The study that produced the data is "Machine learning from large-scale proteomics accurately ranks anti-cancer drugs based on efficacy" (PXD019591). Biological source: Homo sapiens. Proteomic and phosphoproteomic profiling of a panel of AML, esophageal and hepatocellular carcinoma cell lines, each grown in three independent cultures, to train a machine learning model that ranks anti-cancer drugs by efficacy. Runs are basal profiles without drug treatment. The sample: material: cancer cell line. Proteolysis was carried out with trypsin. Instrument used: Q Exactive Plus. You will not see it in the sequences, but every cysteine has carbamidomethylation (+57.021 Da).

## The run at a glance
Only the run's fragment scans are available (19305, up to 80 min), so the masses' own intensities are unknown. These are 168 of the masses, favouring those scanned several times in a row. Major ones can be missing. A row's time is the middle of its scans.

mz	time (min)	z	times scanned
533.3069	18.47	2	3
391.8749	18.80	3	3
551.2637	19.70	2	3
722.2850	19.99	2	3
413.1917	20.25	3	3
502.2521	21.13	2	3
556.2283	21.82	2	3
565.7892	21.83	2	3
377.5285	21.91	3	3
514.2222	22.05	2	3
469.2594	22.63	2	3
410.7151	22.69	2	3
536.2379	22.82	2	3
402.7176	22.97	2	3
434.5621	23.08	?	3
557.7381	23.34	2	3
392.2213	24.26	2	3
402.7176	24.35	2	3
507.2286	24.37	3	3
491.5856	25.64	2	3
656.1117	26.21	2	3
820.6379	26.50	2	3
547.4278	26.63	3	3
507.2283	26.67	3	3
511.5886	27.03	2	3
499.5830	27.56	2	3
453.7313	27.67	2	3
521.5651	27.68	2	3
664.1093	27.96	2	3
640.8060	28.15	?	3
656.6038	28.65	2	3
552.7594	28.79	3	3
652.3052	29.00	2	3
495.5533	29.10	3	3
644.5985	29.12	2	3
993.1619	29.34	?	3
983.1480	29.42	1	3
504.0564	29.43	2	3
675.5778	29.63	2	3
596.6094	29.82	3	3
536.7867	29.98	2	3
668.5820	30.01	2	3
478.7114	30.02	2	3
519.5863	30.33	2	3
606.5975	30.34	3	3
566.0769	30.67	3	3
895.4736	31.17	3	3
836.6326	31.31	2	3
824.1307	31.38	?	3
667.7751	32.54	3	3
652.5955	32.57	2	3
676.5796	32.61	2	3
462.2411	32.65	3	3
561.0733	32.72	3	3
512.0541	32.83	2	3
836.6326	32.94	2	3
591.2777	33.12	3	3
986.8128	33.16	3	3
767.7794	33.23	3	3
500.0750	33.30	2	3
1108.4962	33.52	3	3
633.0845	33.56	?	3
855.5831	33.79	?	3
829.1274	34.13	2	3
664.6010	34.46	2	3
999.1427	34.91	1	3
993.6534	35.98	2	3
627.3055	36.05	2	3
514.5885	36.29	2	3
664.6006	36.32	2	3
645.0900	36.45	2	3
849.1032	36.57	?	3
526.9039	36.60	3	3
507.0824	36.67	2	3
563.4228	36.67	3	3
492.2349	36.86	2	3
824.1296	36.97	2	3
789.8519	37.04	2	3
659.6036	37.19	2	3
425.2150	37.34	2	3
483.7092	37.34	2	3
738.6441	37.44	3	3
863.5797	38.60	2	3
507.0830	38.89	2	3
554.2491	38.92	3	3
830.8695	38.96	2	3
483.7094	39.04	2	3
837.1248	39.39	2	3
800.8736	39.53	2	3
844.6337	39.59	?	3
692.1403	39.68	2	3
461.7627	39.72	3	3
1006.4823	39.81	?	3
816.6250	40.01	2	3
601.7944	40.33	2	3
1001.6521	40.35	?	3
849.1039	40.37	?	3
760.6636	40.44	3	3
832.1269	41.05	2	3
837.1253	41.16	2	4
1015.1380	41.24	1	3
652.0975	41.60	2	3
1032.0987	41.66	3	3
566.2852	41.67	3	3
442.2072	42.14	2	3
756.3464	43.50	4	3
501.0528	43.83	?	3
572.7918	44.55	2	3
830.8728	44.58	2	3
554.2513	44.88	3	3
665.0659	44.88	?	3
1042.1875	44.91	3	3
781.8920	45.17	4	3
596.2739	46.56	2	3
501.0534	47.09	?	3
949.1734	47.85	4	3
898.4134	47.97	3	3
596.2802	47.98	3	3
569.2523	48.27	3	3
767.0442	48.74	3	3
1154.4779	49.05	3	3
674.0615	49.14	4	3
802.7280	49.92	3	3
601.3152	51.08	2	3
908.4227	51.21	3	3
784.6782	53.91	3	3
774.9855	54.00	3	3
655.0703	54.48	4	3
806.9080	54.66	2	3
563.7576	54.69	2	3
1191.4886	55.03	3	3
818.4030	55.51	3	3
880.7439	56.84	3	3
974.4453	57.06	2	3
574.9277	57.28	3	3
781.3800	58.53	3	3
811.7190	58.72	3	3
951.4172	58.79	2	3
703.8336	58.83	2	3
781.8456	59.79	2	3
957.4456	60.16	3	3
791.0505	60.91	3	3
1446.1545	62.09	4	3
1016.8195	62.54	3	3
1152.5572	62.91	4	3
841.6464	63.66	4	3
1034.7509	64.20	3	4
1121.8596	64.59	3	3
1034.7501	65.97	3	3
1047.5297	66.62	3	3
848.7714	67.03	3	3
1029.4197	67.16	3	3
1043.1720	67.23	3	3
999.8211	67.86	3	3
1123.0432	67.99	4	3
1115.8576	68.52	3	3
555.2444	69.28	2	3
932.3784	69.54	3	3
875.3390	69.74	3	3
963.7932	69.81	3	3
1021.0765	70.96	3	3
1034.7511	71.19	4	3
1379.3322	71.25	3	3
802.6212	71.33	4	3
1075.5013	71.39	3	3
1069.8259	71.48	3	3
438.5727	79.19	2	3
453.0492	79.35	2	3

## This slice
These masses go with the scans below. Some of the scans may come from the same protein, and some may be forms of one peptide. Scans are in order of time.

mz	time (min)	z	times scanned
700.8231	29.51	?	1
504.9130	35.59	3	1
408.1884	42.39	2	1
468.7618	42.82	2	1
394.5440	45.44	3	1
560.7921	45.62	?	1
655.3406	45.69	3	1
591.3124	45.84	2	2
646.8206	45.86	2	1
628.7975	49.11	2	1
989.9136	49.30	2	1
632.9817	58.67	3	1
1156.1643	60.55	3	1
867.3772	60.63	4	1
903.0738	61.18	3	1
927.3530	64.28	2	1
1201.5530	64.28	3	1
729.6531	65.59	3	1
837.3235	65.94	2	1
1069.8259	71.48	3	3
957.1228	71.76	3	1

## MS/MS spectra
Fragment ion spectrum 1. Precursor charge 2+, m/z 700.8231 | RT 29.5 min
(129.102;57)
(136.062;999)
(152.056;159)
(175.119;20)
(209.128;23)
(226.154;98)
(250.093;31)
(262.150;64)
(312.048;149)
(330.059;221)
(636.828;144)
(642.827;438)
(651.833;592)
First choice: KPS[Phospho]DSLSVASSSR
Match confidence: 30%
Other candidates: KPSDS[Phospho]LSVASSSR - 20%; KPSDSLS[Phospho]VASSSR - 15%; KPSDSLSVASS[Phospho]SR - 15%
Source protein: Protein FAM83B (FAM83B, Q5T0W9), if the peptide is right
Fragment assignments, taking the likeliest candidate:
175.119,y1
262.150,y2
226.154,b2
209.128,b2-NH3
651.833,precursor-H3PO4(2+)

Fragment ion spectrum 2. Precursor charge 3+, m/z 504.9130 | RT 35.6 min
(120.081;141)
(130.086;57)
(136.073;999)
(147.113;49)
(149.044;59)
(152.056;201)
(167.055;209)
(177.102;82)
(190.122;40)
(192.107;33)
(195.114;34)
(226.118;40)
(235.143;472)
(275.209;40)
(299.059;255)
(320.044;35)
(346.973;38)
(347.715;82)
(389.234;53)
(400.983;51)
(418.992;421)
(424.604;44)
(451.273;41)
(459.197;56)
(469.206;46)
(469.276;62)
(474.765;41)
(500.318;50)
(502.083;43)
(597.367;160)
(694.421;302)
First choice: YVGFGNT[Phospho]PPPQKK
Match confidence: 99%
Other candidates: none in contention
Source protein: ADP-ribosylation factor GTPase-activating protein 1 (ARFGAP1, Q8N6T3)
Fragment assignments:
147.113,y1
275.209,y2
500.318,y4
597.367,y5
694.421,y6
347.715,y6(2+)
130.086,y1-NH3
389.234,y7-H3PO4(2+)
474.765,y9-H3PO4(2+)
235.143,a2
195.114,internal PP
226.118,internal PQ
120.081,immonium F
136.073,immonium Y

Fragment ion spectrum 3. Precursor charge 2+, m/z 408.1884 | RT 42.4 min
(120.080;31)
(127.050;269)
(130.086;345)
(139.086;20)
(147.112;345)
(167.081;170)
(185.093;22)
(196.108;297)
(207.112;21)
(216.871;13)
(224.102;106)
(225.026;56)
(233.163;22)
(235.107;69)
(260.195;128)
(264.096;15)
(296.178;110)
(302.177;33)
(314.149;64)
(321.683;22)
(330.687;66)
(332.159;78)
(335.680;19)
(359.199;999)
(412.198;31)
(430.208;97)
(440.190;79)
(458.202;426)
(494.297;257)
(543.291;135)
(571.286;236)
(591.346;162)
First choice: GS[Phospho]PSFLK
Match confidence: 99%
Other candidates: none in contention
Source protein: Protein FAM83B (FAM83B, Q5T0W9)
Fragment assignments:
147.112,y1
260.195,y2
494.297,y4
591.346,y5
296.178,y5(2+)
225.026,b2
130.086,y1-NH3
330.687,y6-H3PO4(2+)
127.050,b2-H3PO4
224.102,b3-H3PO4
458.202,b5-H3PO4
571.286,b6-H3PO4
359.199,precursor-H3PO4(2+)
167.081,internal PS-H2O
185.093,internal PS
207.112,internal SF-CO
235.107,internal SF
314.149,internal PSF-H2O
332.159,internal PSF
120.080,immonium F

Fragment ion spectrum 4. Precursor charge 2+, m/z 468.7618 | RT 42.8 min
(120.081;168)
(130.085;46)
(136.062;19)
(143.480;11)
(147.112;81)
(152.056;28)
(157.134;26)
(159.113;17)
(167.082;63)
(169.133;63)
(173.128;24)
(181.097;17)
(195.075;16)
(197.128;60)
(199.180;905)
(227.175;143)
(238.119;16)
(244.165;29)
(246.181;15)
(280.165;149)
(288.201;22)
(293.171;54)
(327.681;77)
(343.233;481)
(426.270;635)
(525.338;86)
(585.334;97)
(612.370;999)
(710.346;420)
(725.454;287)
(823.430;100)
First choice: IISVT[Phospho]PVK
Match confidence: 98%
Other candidates: none in contention
Source protein: Sister chromatid cohesion protein PDS5 homolog A (PDS5A, Q29RF7)
Fragment assignments:
147.112,y1
246.181,y2
343.233,y3
710.346,y6
823.430,y7
227.175,b2
130.085,y1-NH3
426.270,y4-H3PO4
525.338,y5-H3PO4
612.370,y6-H3PO4
725.454,y7-H3PO4
199.180,a2
169.133,internal PV-CO
197.128,internal PV

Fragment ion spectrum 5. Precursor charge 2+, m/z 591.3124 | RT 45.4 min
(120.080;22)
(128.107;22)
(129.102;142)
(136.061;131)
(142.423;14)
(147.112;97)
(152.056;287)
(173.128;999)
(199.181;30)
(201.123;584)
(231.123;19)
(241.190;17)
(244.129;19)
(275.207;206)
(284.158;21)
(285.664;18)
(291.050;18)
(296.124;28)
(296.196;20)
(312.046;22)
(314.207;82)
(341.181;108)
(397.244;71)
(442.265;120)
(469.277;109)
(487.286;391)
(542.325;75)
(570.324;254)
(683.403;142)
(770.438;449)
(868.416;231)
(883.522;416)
First choice: SLLSLT[Phospho]PDKK
Match confidence: 99%
Other candidates: none in contention
Source protein: Protein FAM83B (FAM83B, Q5T0W9)
Fragment assignments:
147.112,y1
275.207,y2
487.286,y4
868.416,y7
201.123,b2
314.207,b3
129.102,y1-H2O
469.277,y4-H2O
570.324,y5-H3PO4
285.664,y5-H3PO4(2+)
683.403,y6-H3PO4
770.438,y7-H3PO4
883.522,y8-H3PO4
442.265,y8-H3PO4(2+)
296.196,b3-H2O
173.128,a2
542.325,precursor-H3PO4(2+)
244.129,internal DK
341.181,internal PDK

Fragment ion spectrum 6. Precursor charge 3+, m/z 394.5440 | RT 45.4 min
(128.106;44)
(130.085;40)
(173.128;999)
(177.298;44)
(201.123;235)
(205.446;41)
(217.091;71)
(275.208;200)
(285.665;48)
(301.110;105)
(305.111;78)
First choice: SLLSLT[Phospho]PDKK
Match confidence: 85%
Other candidates: SLLS[Phospho]LTPDKK - 5%
Source protein: Protein FAM83B (FAM83B, Q5T0W9)
Fragment assignments, taking the likeliest candidate:
275.208,y2
201.123,b2
130.085,y1-NH3
285.665,y5-H3PO4(2+)
173.128,a2

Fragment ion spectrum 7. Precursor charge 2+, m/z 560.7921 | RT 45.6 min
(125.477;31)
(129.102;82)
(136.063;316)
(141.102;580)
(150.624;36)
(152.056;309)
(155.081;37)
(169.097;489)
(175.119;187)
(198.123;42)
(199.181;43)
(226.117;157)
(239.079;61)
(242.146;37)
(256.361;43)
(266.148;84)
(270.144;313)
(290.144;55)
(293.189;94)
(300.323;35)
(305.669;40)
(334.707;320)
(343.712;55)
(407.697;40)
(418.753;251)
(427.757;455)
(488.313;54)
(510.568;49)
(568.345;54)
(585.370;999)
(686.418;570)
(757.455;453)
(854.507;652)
First choice: S[Phospho]VPATPVLTR
Match confidence: 99%
Other candidates: none in contention
Source protein: Coiled-coil domain-containing protein 120 (CCDC120, Q96HB5)
Fragment assignments:
175.119,y1
488.313,y4
585.370,y5
293.189,y5(2+)
686.418,y6
343.712,y6(2+)
757.455,y7
854.507,y8
427.757,y8(2+)
568.345,y5-NH3
334.707,y6-H2O(2+)
418.753,y8-H2O(2+)
169.097,b2-H3PO4
266.148,b3-H3PO4
239.079,a2
270.144,internal PAT

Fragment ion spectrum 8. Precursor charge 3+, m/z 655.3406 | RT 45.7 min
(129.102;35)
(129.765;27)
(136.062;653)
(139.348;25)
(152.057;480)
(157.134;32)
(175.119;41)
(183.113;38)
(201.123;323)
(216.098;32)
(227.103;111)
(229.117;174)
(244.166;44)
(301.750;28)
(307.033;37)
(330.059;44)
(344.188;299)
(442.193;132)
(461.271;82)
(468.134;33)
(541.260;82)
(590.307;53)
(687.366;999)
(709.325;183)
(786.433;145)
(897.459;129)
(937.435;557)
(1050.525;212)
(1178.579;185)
First choice: unidentified

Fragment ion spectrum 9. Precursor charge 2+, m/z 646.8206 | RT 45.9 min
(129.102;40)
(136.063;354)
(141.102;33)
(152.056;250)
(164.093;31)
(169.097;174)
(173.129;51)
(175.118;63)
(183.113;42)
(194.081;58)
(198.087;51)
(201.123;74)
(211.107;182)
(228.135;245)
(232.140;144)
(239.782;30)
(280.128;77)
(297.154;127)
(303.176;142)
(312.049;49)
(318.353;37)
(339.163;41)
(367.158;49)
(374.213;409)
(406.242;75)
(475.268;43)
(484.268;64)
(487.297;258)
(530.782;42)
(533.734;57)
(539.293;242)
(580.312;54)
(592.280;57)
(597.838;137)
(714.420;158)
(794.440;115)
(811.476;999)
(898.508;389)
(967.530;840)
First choice: VQS[Phospho]SPNLLAAGR
Match confidence: 98%
Other candidates: none in contention
Source protein: Isoform 9 of Sorbin and SH3 domain-containing protein 2 (SORBS2, O94875-9) (or a close relative)
Fragment assignments:
175.118,y1
232.140,y2
303.176,y3
374.213,y4
487.297,y5
714.420,y7
811.476,y8
406.242,y8(2+)
898.508,y9
228.135,b2
967.530,y10-H3PO4
484.268,y10-H3PO4(2+)
211.107,b2-NH3
297.154,b3-H3PO4

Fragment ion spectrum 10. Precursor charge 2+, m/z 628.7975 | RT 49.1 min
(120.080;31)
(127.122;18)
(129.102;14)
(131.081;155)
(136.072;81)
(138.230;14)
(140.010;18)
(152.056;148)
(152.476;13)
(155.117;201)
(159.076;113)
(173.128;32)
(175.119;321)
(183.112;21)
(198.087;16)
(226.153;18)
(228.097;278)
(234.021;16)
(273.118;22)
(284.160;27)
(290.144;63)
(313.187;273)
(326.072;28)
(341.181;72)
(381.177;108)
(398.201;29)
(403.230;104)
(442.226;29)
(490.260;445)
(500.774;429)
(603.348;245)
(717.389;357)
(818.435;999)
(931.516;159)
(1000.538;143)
First choice: SAS[Phospho]ITNLSLDR
Match confidence: 99%
Other candidates: none in contention
Source protein: 1-phosphatidylinositol 3-phosphate 5-kinase (PIKFYVE, Q9Y2I7)
Fragment assignments:
175.119,y1
290.144,y2
403.230,y3
490.260,y4
603.348,y5
717.389,y6
818.435,y7
931.516,y8
159.076,b2
326.072,b3
273.118,y2-NH3
1000.538,y9-H3PO4
500.774,y9-H3PO4(2+)
228.097,b3-H3PO4
341.181,b4-H3PO4
442.226,b5-H3PO4
131.081,a2

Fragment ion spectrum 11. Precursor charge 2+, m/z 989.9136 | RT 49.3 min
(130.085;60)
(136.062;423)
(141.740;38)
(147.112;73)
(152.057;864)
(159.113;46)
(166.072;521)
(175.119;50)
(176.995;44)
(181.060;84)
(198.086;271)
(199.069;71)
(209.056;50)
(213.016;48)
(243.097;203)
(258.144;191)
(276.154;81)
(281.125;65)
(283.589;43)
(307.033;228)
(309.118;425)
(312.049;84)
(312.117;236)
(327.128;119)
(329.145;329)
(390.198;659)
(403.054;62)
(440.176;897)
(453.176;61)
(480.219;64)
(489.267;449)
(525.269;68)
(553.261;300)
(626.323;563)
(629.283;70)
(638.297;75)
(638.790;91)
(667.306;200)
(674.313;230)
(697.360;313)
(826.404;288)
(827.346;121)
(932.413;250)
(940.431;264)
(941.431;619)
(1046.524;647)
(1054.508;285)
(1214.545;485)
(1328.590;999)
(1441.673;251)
First choice: [Acetyl]-AES[Phospho]QLNCLDEAHVNEK
Match confidence: 99%
Other candidates: none in contention
Source protein: Protein FAM83F (FAM83F, Q8NEG4)
Fragment assignments:
147.112,y1
276.154,y2
390.198,y3
489.267,y4
626.323,y5
697.360,y6
826.404,y7
941.431,y8
1054.508,y9
1214.545,y10
1328.590,y11
1441.673,y12
243.097,b2
130.085,y1-NH3
258.144,y2-H2O
312.117,b3-H3PO4
440.176,b4-H3PO4
553.261,b5-H3PO4
667.306,b6-H3PO4
480.219,internal HVNE

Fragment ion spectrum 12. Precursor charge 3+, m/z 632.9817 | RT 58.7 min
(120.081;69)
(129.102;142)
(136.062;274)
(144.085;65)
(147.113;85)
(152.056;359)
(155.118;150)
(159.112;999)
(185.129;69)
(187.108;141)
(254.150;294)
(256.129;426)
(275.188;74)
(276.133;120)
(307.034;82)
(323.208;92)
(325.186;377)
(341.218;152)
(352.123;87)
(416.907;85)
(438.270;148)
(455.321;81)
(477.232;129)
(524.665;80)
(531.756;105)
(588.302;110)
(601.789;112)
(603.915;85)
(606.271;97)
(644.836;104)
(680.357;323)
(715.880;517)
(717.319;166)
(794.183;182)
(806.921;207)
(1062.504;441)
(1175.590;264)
First choice: SVS[Phospho]IAALLDVNKEESNK
Match confidence: 98%
Other candidates: none in contention
Source protein: Protein FAM83B (FAM83B, Q5T0W9)
Fragment assignments:
147.113,y1
477.232,y4
606.271,y5
1062.504,y9
531.756,y9(2+)
1175.590,y10
588.302,y10(2+)
644.836,y11(2+)
680.357,y12(2+)
715.880,y13(2+)
187.108,b2
129.102,y1-H2O
806.921,y15-H3PO4(2+)
256.129,b3-H3PO4
159.112,a2
185.129,internal IA

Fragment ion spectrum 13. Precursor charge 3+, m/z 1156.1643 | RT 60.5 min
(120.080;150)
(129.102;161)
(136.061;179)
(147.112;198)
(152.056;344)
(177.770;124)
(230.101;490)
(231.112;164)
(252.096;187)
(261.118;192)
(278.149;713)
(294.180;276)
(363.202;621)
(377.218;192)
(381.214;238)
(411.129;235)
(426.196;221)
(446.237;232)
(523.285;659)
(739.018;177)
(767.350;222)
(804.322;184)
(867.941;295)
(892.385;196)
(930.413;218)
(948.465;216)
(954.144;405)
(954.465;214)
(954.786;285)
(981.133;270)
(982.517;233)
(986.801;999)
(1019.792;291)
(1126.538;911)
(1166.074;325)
First choice: TQT[Phospho]PPVS[Phospho]PAPQPTEERLPSS[Phospho]PVYEDAASFK
Match confidence: 35%
Other candidates: T[Phospho]QTPPVS[Phospho]PAPQPTEERLPSS[Phospho]PVYEDAASFK - 15%; TQT[Phospho]PPVS[Phospho]PAPQPTEERLPS[Phospho]SPVYEDAASFK - 5%; TQT[Phospho]PPVSPAPQPTEERLPS[Phospho]S[Phospho]PVYEDAASFK - 5%
Source protein: Src substrate cortactin (CTTN, Q14247), if the peptide is right
Fragment assignments, taking the likeliest candidate:
147.112,y1
294.180,y2
381.214,y3
523.285,y5
767.350,y7
930.413,y8
1126.538,y10
411.129,b3
129.102,y1-H2O
363.202,y3-H2O
120.080,immonium F

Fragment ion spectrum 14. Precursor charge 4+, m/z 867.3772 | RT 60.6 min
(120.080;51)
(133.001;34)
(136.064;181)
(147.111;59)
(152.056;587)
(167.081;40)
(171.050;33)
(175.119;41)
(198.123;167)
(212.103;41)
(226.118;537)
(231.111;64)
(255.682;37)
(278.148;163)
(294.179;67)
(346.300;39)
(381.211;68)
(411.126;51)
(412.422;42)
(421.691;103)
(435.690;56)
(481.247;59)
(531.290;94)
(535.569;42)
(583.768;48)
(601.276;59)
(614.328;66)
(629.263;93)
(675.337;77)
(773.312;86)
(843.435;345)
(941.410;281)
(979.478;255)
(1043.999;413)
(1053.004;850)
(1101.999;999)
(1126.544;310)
First choice: TQT[Phospho]PPVS[Phospho]PAPQPTEERLPSS[Phospho]PVYEDAASFK
Match confidence: 35%
Other candidates: T[Phospho]QTPPVS[Phospho]PAPQPTEERLPSS[Phospho]PVYEDAASFK - 30%; TQT[Phospho]PPVS[Phospho]PAPQPTEERLPS[Phospho]SPVYEDAASFK - 10%; T[Phospho]QTPPVS[Phospho]PAPQPTEERLPS[Phospho]SPVYEDAASFK - 5%
Source protein: Src substrate cortactin (CTTN, Q14247), if the peptide is right
Fragment assignments, taking the likeliest candidate:
147.111,y1
294.179,y2
381.211,y3
1126.544,y10
1101.999,y19(2+)
411.126,b3
1053.004,y19-H3PO4(2+)
212.103,b2-H2O
773.312,b7-H3PO4
941.410,b9-H3PO4
198.123,internal PQ-CO
226.118,internal PQ
629.263,internal PPVS[Phospho]PA
120.080,immonium F

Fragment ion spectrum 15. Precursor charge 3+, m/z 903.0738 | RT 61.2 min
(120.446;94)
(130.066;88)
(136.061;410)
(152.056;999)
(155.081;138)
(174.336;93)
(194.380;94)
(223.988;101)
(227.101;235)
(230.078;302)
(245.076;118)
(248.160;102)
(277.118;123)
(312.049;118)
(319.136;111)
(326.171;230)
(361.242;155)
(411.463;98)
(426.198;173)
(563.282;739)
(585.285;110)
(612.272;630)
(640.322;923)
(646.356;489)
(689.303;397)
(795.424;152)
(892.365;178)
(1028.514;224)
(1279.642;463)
First choice: FEEVEEEPEVIPGPPSES[Phospho]PGMLTK
Match confidence: 75%
Other candidates: FEEVEEEPEVIPGPPS[Phospho]ESPGMLTK - 15%
Source protein: U4/U6 small nuclear ribonucleoprotein Prp3 (PRPF3, O43395)
Fragment assignments, taking the likeliest candidate:
248.160,y2
361.242,y3
646.356,y6
612.272,y11(2+)
689.303,y13(2+)
277.118,b2
892.365,b7
1028.514,y10-H3PO4
563.282,y11-H3PO4(2+)
1279.642,y13-H3PO4
640.322,y13-H3PO4(2+)
155.081,internal PG
227.101,internal EP
326.171,internal PEV

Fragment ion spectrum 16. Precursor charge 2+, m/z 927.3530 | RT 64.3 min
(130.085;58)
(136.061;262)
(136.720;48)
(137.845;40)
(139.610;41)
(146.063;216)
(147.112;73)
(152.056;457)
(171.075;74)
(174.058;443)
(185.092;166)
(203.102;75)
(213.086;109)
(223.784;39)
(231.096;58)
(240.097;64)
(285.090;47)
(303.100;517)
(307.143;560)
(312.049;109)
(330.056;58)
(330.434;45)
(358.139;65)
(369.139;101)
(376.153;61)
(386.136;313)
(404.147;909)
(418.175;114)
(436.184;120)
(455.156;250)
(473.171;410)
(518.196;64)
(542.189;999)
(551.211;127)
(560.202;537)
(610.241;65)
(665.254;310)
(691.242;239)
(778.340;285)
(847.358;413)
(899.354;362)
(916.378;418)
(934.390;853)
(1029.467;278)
First choice: [Acetyl]-METSSMLSS[Phospho]LNDECK
Match confidence: 55%
Other candidates: [Acetyl]-METSSMLS[Phospho]SLNDECK - 40%
Source protein: Protein FAM83B (FAM83B, Q5T0W9)
Fragment assignments, taking the likeliest candidate:
147.112,y1
307.143,y2
436.184,y3
551.211,y4
665.254,y5
778.340,y6
473.171,y7(2+)
174.058,b1
303.100,b2
404.147,b3
130.085,y1-NH3
418.175,y3-H2O
847.358,y7-H3PO4
934.390,y8-H3PO4
285.090,b2-H2O
386.136,b3-H2O
560.202,b5-H2O
691.242,b6-H2O
146.063,a1
376.153,a3
203.102,internal ET-CO
213.086,internal ET-H2O
231.096,internal ET

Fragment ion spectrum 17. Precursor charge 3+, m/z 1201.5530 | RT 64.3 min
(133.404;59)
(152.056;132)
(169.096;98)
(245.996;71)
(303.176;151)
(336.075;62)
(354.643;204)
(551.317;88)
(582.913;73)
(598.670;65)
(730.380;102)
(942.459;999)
First choice: GPSPLVTM[Oxidation]T[Phospho]PAVPAVTPVDEESSDGEPDQEAVQR with an M+1 precursor
Match confidence: 15%
Other candidates: GPSPLVTM[Oxidation]TPAVPAVT[Phospho]PVDEESSDGEPDQEAVQR with an M+1 precursor - 15%; GPSPLVTM[Oxidation]TPAVPAVTPVDEESS[Phospho]DGEPDQEAVQR with an M+1 precursor - 10%; GPSPLVTM[Oxidation]TPAVPAVTPVDEES[Phospho]SDGEPDQEAVQR with an M+1 precursor - 10%
Source protein: a variant or close relative of Serine/threonine-protein kinase SIK3 (SIK3, Q9Y2K2), if the peptide is right
Fragment assignments, taking the likeliest candidate:
303.176,y2
730.380,y6
942.459,y8
551.317,b6
169.096,internal PA

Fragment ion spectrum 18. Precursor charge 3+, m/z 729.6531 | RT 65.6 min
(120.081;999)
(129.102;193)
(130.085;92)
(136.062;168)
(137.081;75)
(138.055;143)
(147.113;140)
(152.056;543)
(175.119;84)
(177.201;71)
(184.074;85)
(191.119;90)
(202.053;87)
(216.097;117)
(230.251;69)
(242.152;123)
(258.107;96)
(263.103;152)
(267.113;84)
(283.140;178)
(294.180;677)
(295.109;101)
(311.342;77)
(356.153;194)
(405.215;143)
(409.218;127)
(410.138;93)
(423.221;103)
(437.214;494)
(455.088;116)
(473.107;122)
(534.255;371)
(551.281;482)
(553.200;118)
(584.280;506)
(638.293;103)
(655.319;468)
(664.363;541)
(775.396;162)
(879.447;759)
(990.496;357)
First choice: ATS[Phospho]NVFAM[Oxidation]FDQSQIQEFK
Match confidence: 50%
Other candidates: AT[Phospho]SNVFAM[Oxidation]FDQSQIQEFK - 40%
Source protein: Myosin regulatory light chain 12A (MYL12A, P19105) (or a close relative)
Fragment assignments, taking the likeliest candidate:
147.113,y1
294.180,y2
423.221,y3
551.281,y4
664.363,y5
879.447,y7
553.200,b5
129.102,y1-H2O
130.085,y1-NH3
405.215,y3-H2O
534.255,y4-NH3
775.396,y6-NH3
990.496,y8-NH3
356.153,b4-H3PO4
216.097,internal QS
258.107,internal QE
263.103,internal FD
267.113,internal M[Oxidation]F-CO
295.109,internal M[Oxidation]F
410.138,internal M[Oxidation]FD
120.081,immonium F

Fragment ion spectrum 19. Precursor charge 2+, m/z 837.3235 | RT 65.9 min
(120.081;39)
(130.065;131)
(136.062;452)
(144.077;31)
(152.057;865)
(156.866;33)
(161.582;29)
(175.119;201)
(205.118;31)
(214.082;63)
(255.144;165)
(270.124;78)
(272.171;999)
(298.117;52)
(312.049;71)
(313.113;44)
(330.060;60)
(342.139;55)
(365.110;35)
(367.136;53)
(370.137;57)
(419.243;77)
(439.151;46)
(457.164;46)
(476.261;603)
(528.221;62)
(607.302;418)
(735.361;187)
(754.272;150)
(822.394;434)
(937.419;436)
First choice: [Gln->pyro-Glu]-QWS[Phospho]GSQDSQMGFPR
Match confidence: 80%
Other candidates: [Gln->pyro-Glu]-QWSGS[Phospho]QDSQMGFPR - 20%
Source protein: Coiled-coil domain-containing protein 120 (CCDC120, Q96HB5)
Fragment assignments, taking the likeliest candidate:
175.119,y1
272.171,y2
419.243,y3
476.261,y4
607.302,y5
735.361,y6
822.394,y7
937.419,y8
298.117,b2
255.144,y2-NH3
367.136,b3-H3PO4
754.272,b7-H3PO4
270.124,a2
120.081,immonium F

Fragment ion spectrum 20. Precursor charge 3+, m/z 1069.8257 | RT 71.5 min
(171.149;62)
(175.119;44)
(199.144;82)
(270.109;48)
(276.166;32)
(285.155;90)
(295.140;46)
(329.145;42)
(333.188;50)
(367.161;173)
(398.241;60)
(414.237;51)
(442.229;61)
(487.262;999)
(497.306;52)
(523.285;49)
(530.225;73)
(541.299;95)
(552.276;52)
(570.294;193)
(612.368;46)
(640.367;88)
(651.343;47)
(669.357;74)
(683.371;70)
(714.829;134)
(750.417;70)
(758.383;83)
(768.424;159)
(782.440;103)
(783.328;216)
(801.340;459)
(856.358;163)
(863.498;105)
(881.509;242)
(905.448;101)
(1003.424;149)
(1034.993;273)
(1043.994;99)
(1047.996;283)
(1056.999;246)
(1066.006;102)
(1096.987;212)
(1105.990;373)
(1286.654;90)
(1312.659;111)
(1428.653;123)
First choice: VVLGDGVQLPPGDYSTT[Phospho]PGGTLFSTT[Phospho]PGGTR
Match confidence: 35%
Other candidates: VVLGDGVQLPPGDYS[Phospho]TTPGGTLFSTT[Phospho]PGGTR - 25%; VVLGDGVQLPPGDYST[Phospho]TPGGTLFSTT[Phospho]PGGTR - 10%; VVLGDGVQLPPGDY[Phospho]STTPGGTLFSTT[Phospho]PGGTR - 10%
Source protein: Eukaryotic translation initiation factor 4E-binding protein 1 (EIF4EBP1, Q13541)
Fragment assignments, taking the likeliest candidate:
175.119,y1
276.166,y2
333.188,y3
487.262,y5
856.358,y8
1003.424,y9
1428.653,y14
714.829,y14(2+)
199.144,b2
541.299,b6
640.367,b7
768.424,b8
881.509,b9
570.294,y6-H3PO4
758.383,y8-H3PO4
905.448,y9-H3PO4
523.285,b6-H2O
750.417,b8-H2O
863.498,b9-H2O
171.149,a2
612.368,a7
270.109,internal PGD
285.155,internal GVQ
329.145,internal GDGV
367.161,internal PPGD
398.241,internal GVQL
530.225,internal PPGDY

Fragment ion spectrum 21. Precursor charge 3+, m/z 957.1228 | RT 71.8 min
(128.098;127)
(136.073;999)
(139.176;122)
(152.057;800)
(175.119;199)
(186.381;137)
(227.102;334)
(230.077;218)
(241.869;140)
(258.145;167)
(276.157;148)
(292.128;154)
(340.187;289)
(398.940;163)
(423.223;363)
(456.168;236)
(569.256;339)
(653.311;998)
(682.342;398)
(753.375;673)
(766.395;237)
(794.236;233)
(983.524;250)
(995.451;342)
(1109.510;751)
First choice: NDPEILAMTNLVSAYQNNDITEFEK
Match confidence: 90%
Other candidates: none in contention
Source protein: COP9 signalosome complex subunit 2 (COPS2, P61201)
Fragment assignments:
276.157,y2
423.223,y3
653.311,y5
766.395,y6
1109.510,y9
230.077,b2
456.168,b4
569.256,b5
682.342,b6
753.375,b7
258.145,y2-H2O
227.102,internal PE
292.128,internal YQ
340.187,internal PEI
136.073,immonium Y

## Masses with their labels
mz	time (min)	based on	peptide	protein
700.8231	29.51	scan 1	KPS[Phospho]DSLSVASSSR (only a guess)	FAM83B, if the peptide is right
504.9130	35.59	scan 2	YVGFGNT[Phospho]PPPQKK	ARFGAP1
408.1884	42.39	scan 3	GS[Phospho]PSFLK	FAM83B
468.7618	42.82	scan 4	IISVT[Phospho]PVK	PDS5A
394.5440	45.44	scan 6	SLLSLT[Phospho]PDKK (site uncertain)	FAM83B
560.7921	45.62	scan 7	S[Phospho]VPATPVLTR	CCDC120
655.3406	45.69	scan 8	unassigned	-
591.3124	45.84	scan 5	SLLSLT[Phospho]PDKK	FAM83B
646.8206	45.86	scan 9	VQS[Phospho]SPNLLAAGR	SORBS2 (or a close relative)
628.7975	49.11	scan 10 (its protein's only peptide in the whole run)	SAS[Phospho]ITNLSLDR	PIKFYVE (rests on one peptide)
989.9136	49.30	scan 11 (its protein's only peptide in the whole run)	[Acetyl]-AES[Phospho]QLNCLDEAHVNEK	FAM83F (rests on one peptide)
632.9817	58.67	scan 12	SVS[Phospho]IAALLDVNKEESNK	FAM83B
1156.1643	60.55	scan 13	TQT[Phospho]PPVS[Phospho]PAPQPTEERLPSS[Phospho]PVYEDAASFK (only a guess)	CTTN, if the peptide is right
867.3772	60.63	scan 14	TQT[Phospho]PPVS[Phospho]PAPQPTEERLPSS[Phospho]PVYEDAASFK (only a guess)	CTTN, if the peptide is right
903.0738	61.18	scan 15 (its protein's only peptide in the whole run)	FEEVEEEPEVIPGPPSES[Phospho]PGMLTK (site uncertain)	PRPF3 (rests on one peptide)
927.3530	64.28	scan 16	[Acetyl]-METSSMLSS[Phospho]LNDECK (site uncertain)	FAM83B
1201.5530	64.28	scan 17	GPSPLVTM[Oxidation]T[Phospho]PAVPAVTPVDEESSDGEPDQEAVQR with an M+1 precursor (only a guess)	a variant or close relative of SIK3, if the peptide is right
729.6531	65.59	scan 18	ATS[Phospho]NVFAM[Oxidation]FDQSQIQEFK (site uncertain)	MYL12A (or a close relative)
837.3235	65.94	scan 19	[Gln->pyro-Glu]-QWS[Phospho]GSQDSQMGFPR (site uncertain)	CCDC120
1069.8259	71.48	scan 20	VVLGDGVQLPPGDYSTT[Phospho]PGGTLFSTT[Phospho]PGGTR (site uncertain)	EIF4EBP1
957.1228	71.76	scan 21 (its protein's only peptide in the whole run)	NDPEILAMTNLVSAYQNNDITEFEK	COPS2 (rests on one peptide)

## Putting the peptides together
- Scans 3, 5, 6, 12 and 16: 4 peptides of Protein FAM83B (FAM83B, Q5T0W9). These scans cover residues 1-15, 737-753, 763-769 and 777-786 of its 1011 residues. Scan 1 may belong here too.
- Scans 7 and 19: 2 peptides of Coiled-coil domain-containing protein 120 (CCDC120, Q96HB5). These scans cover residues 302-311 and 327-340 of its 630 residues.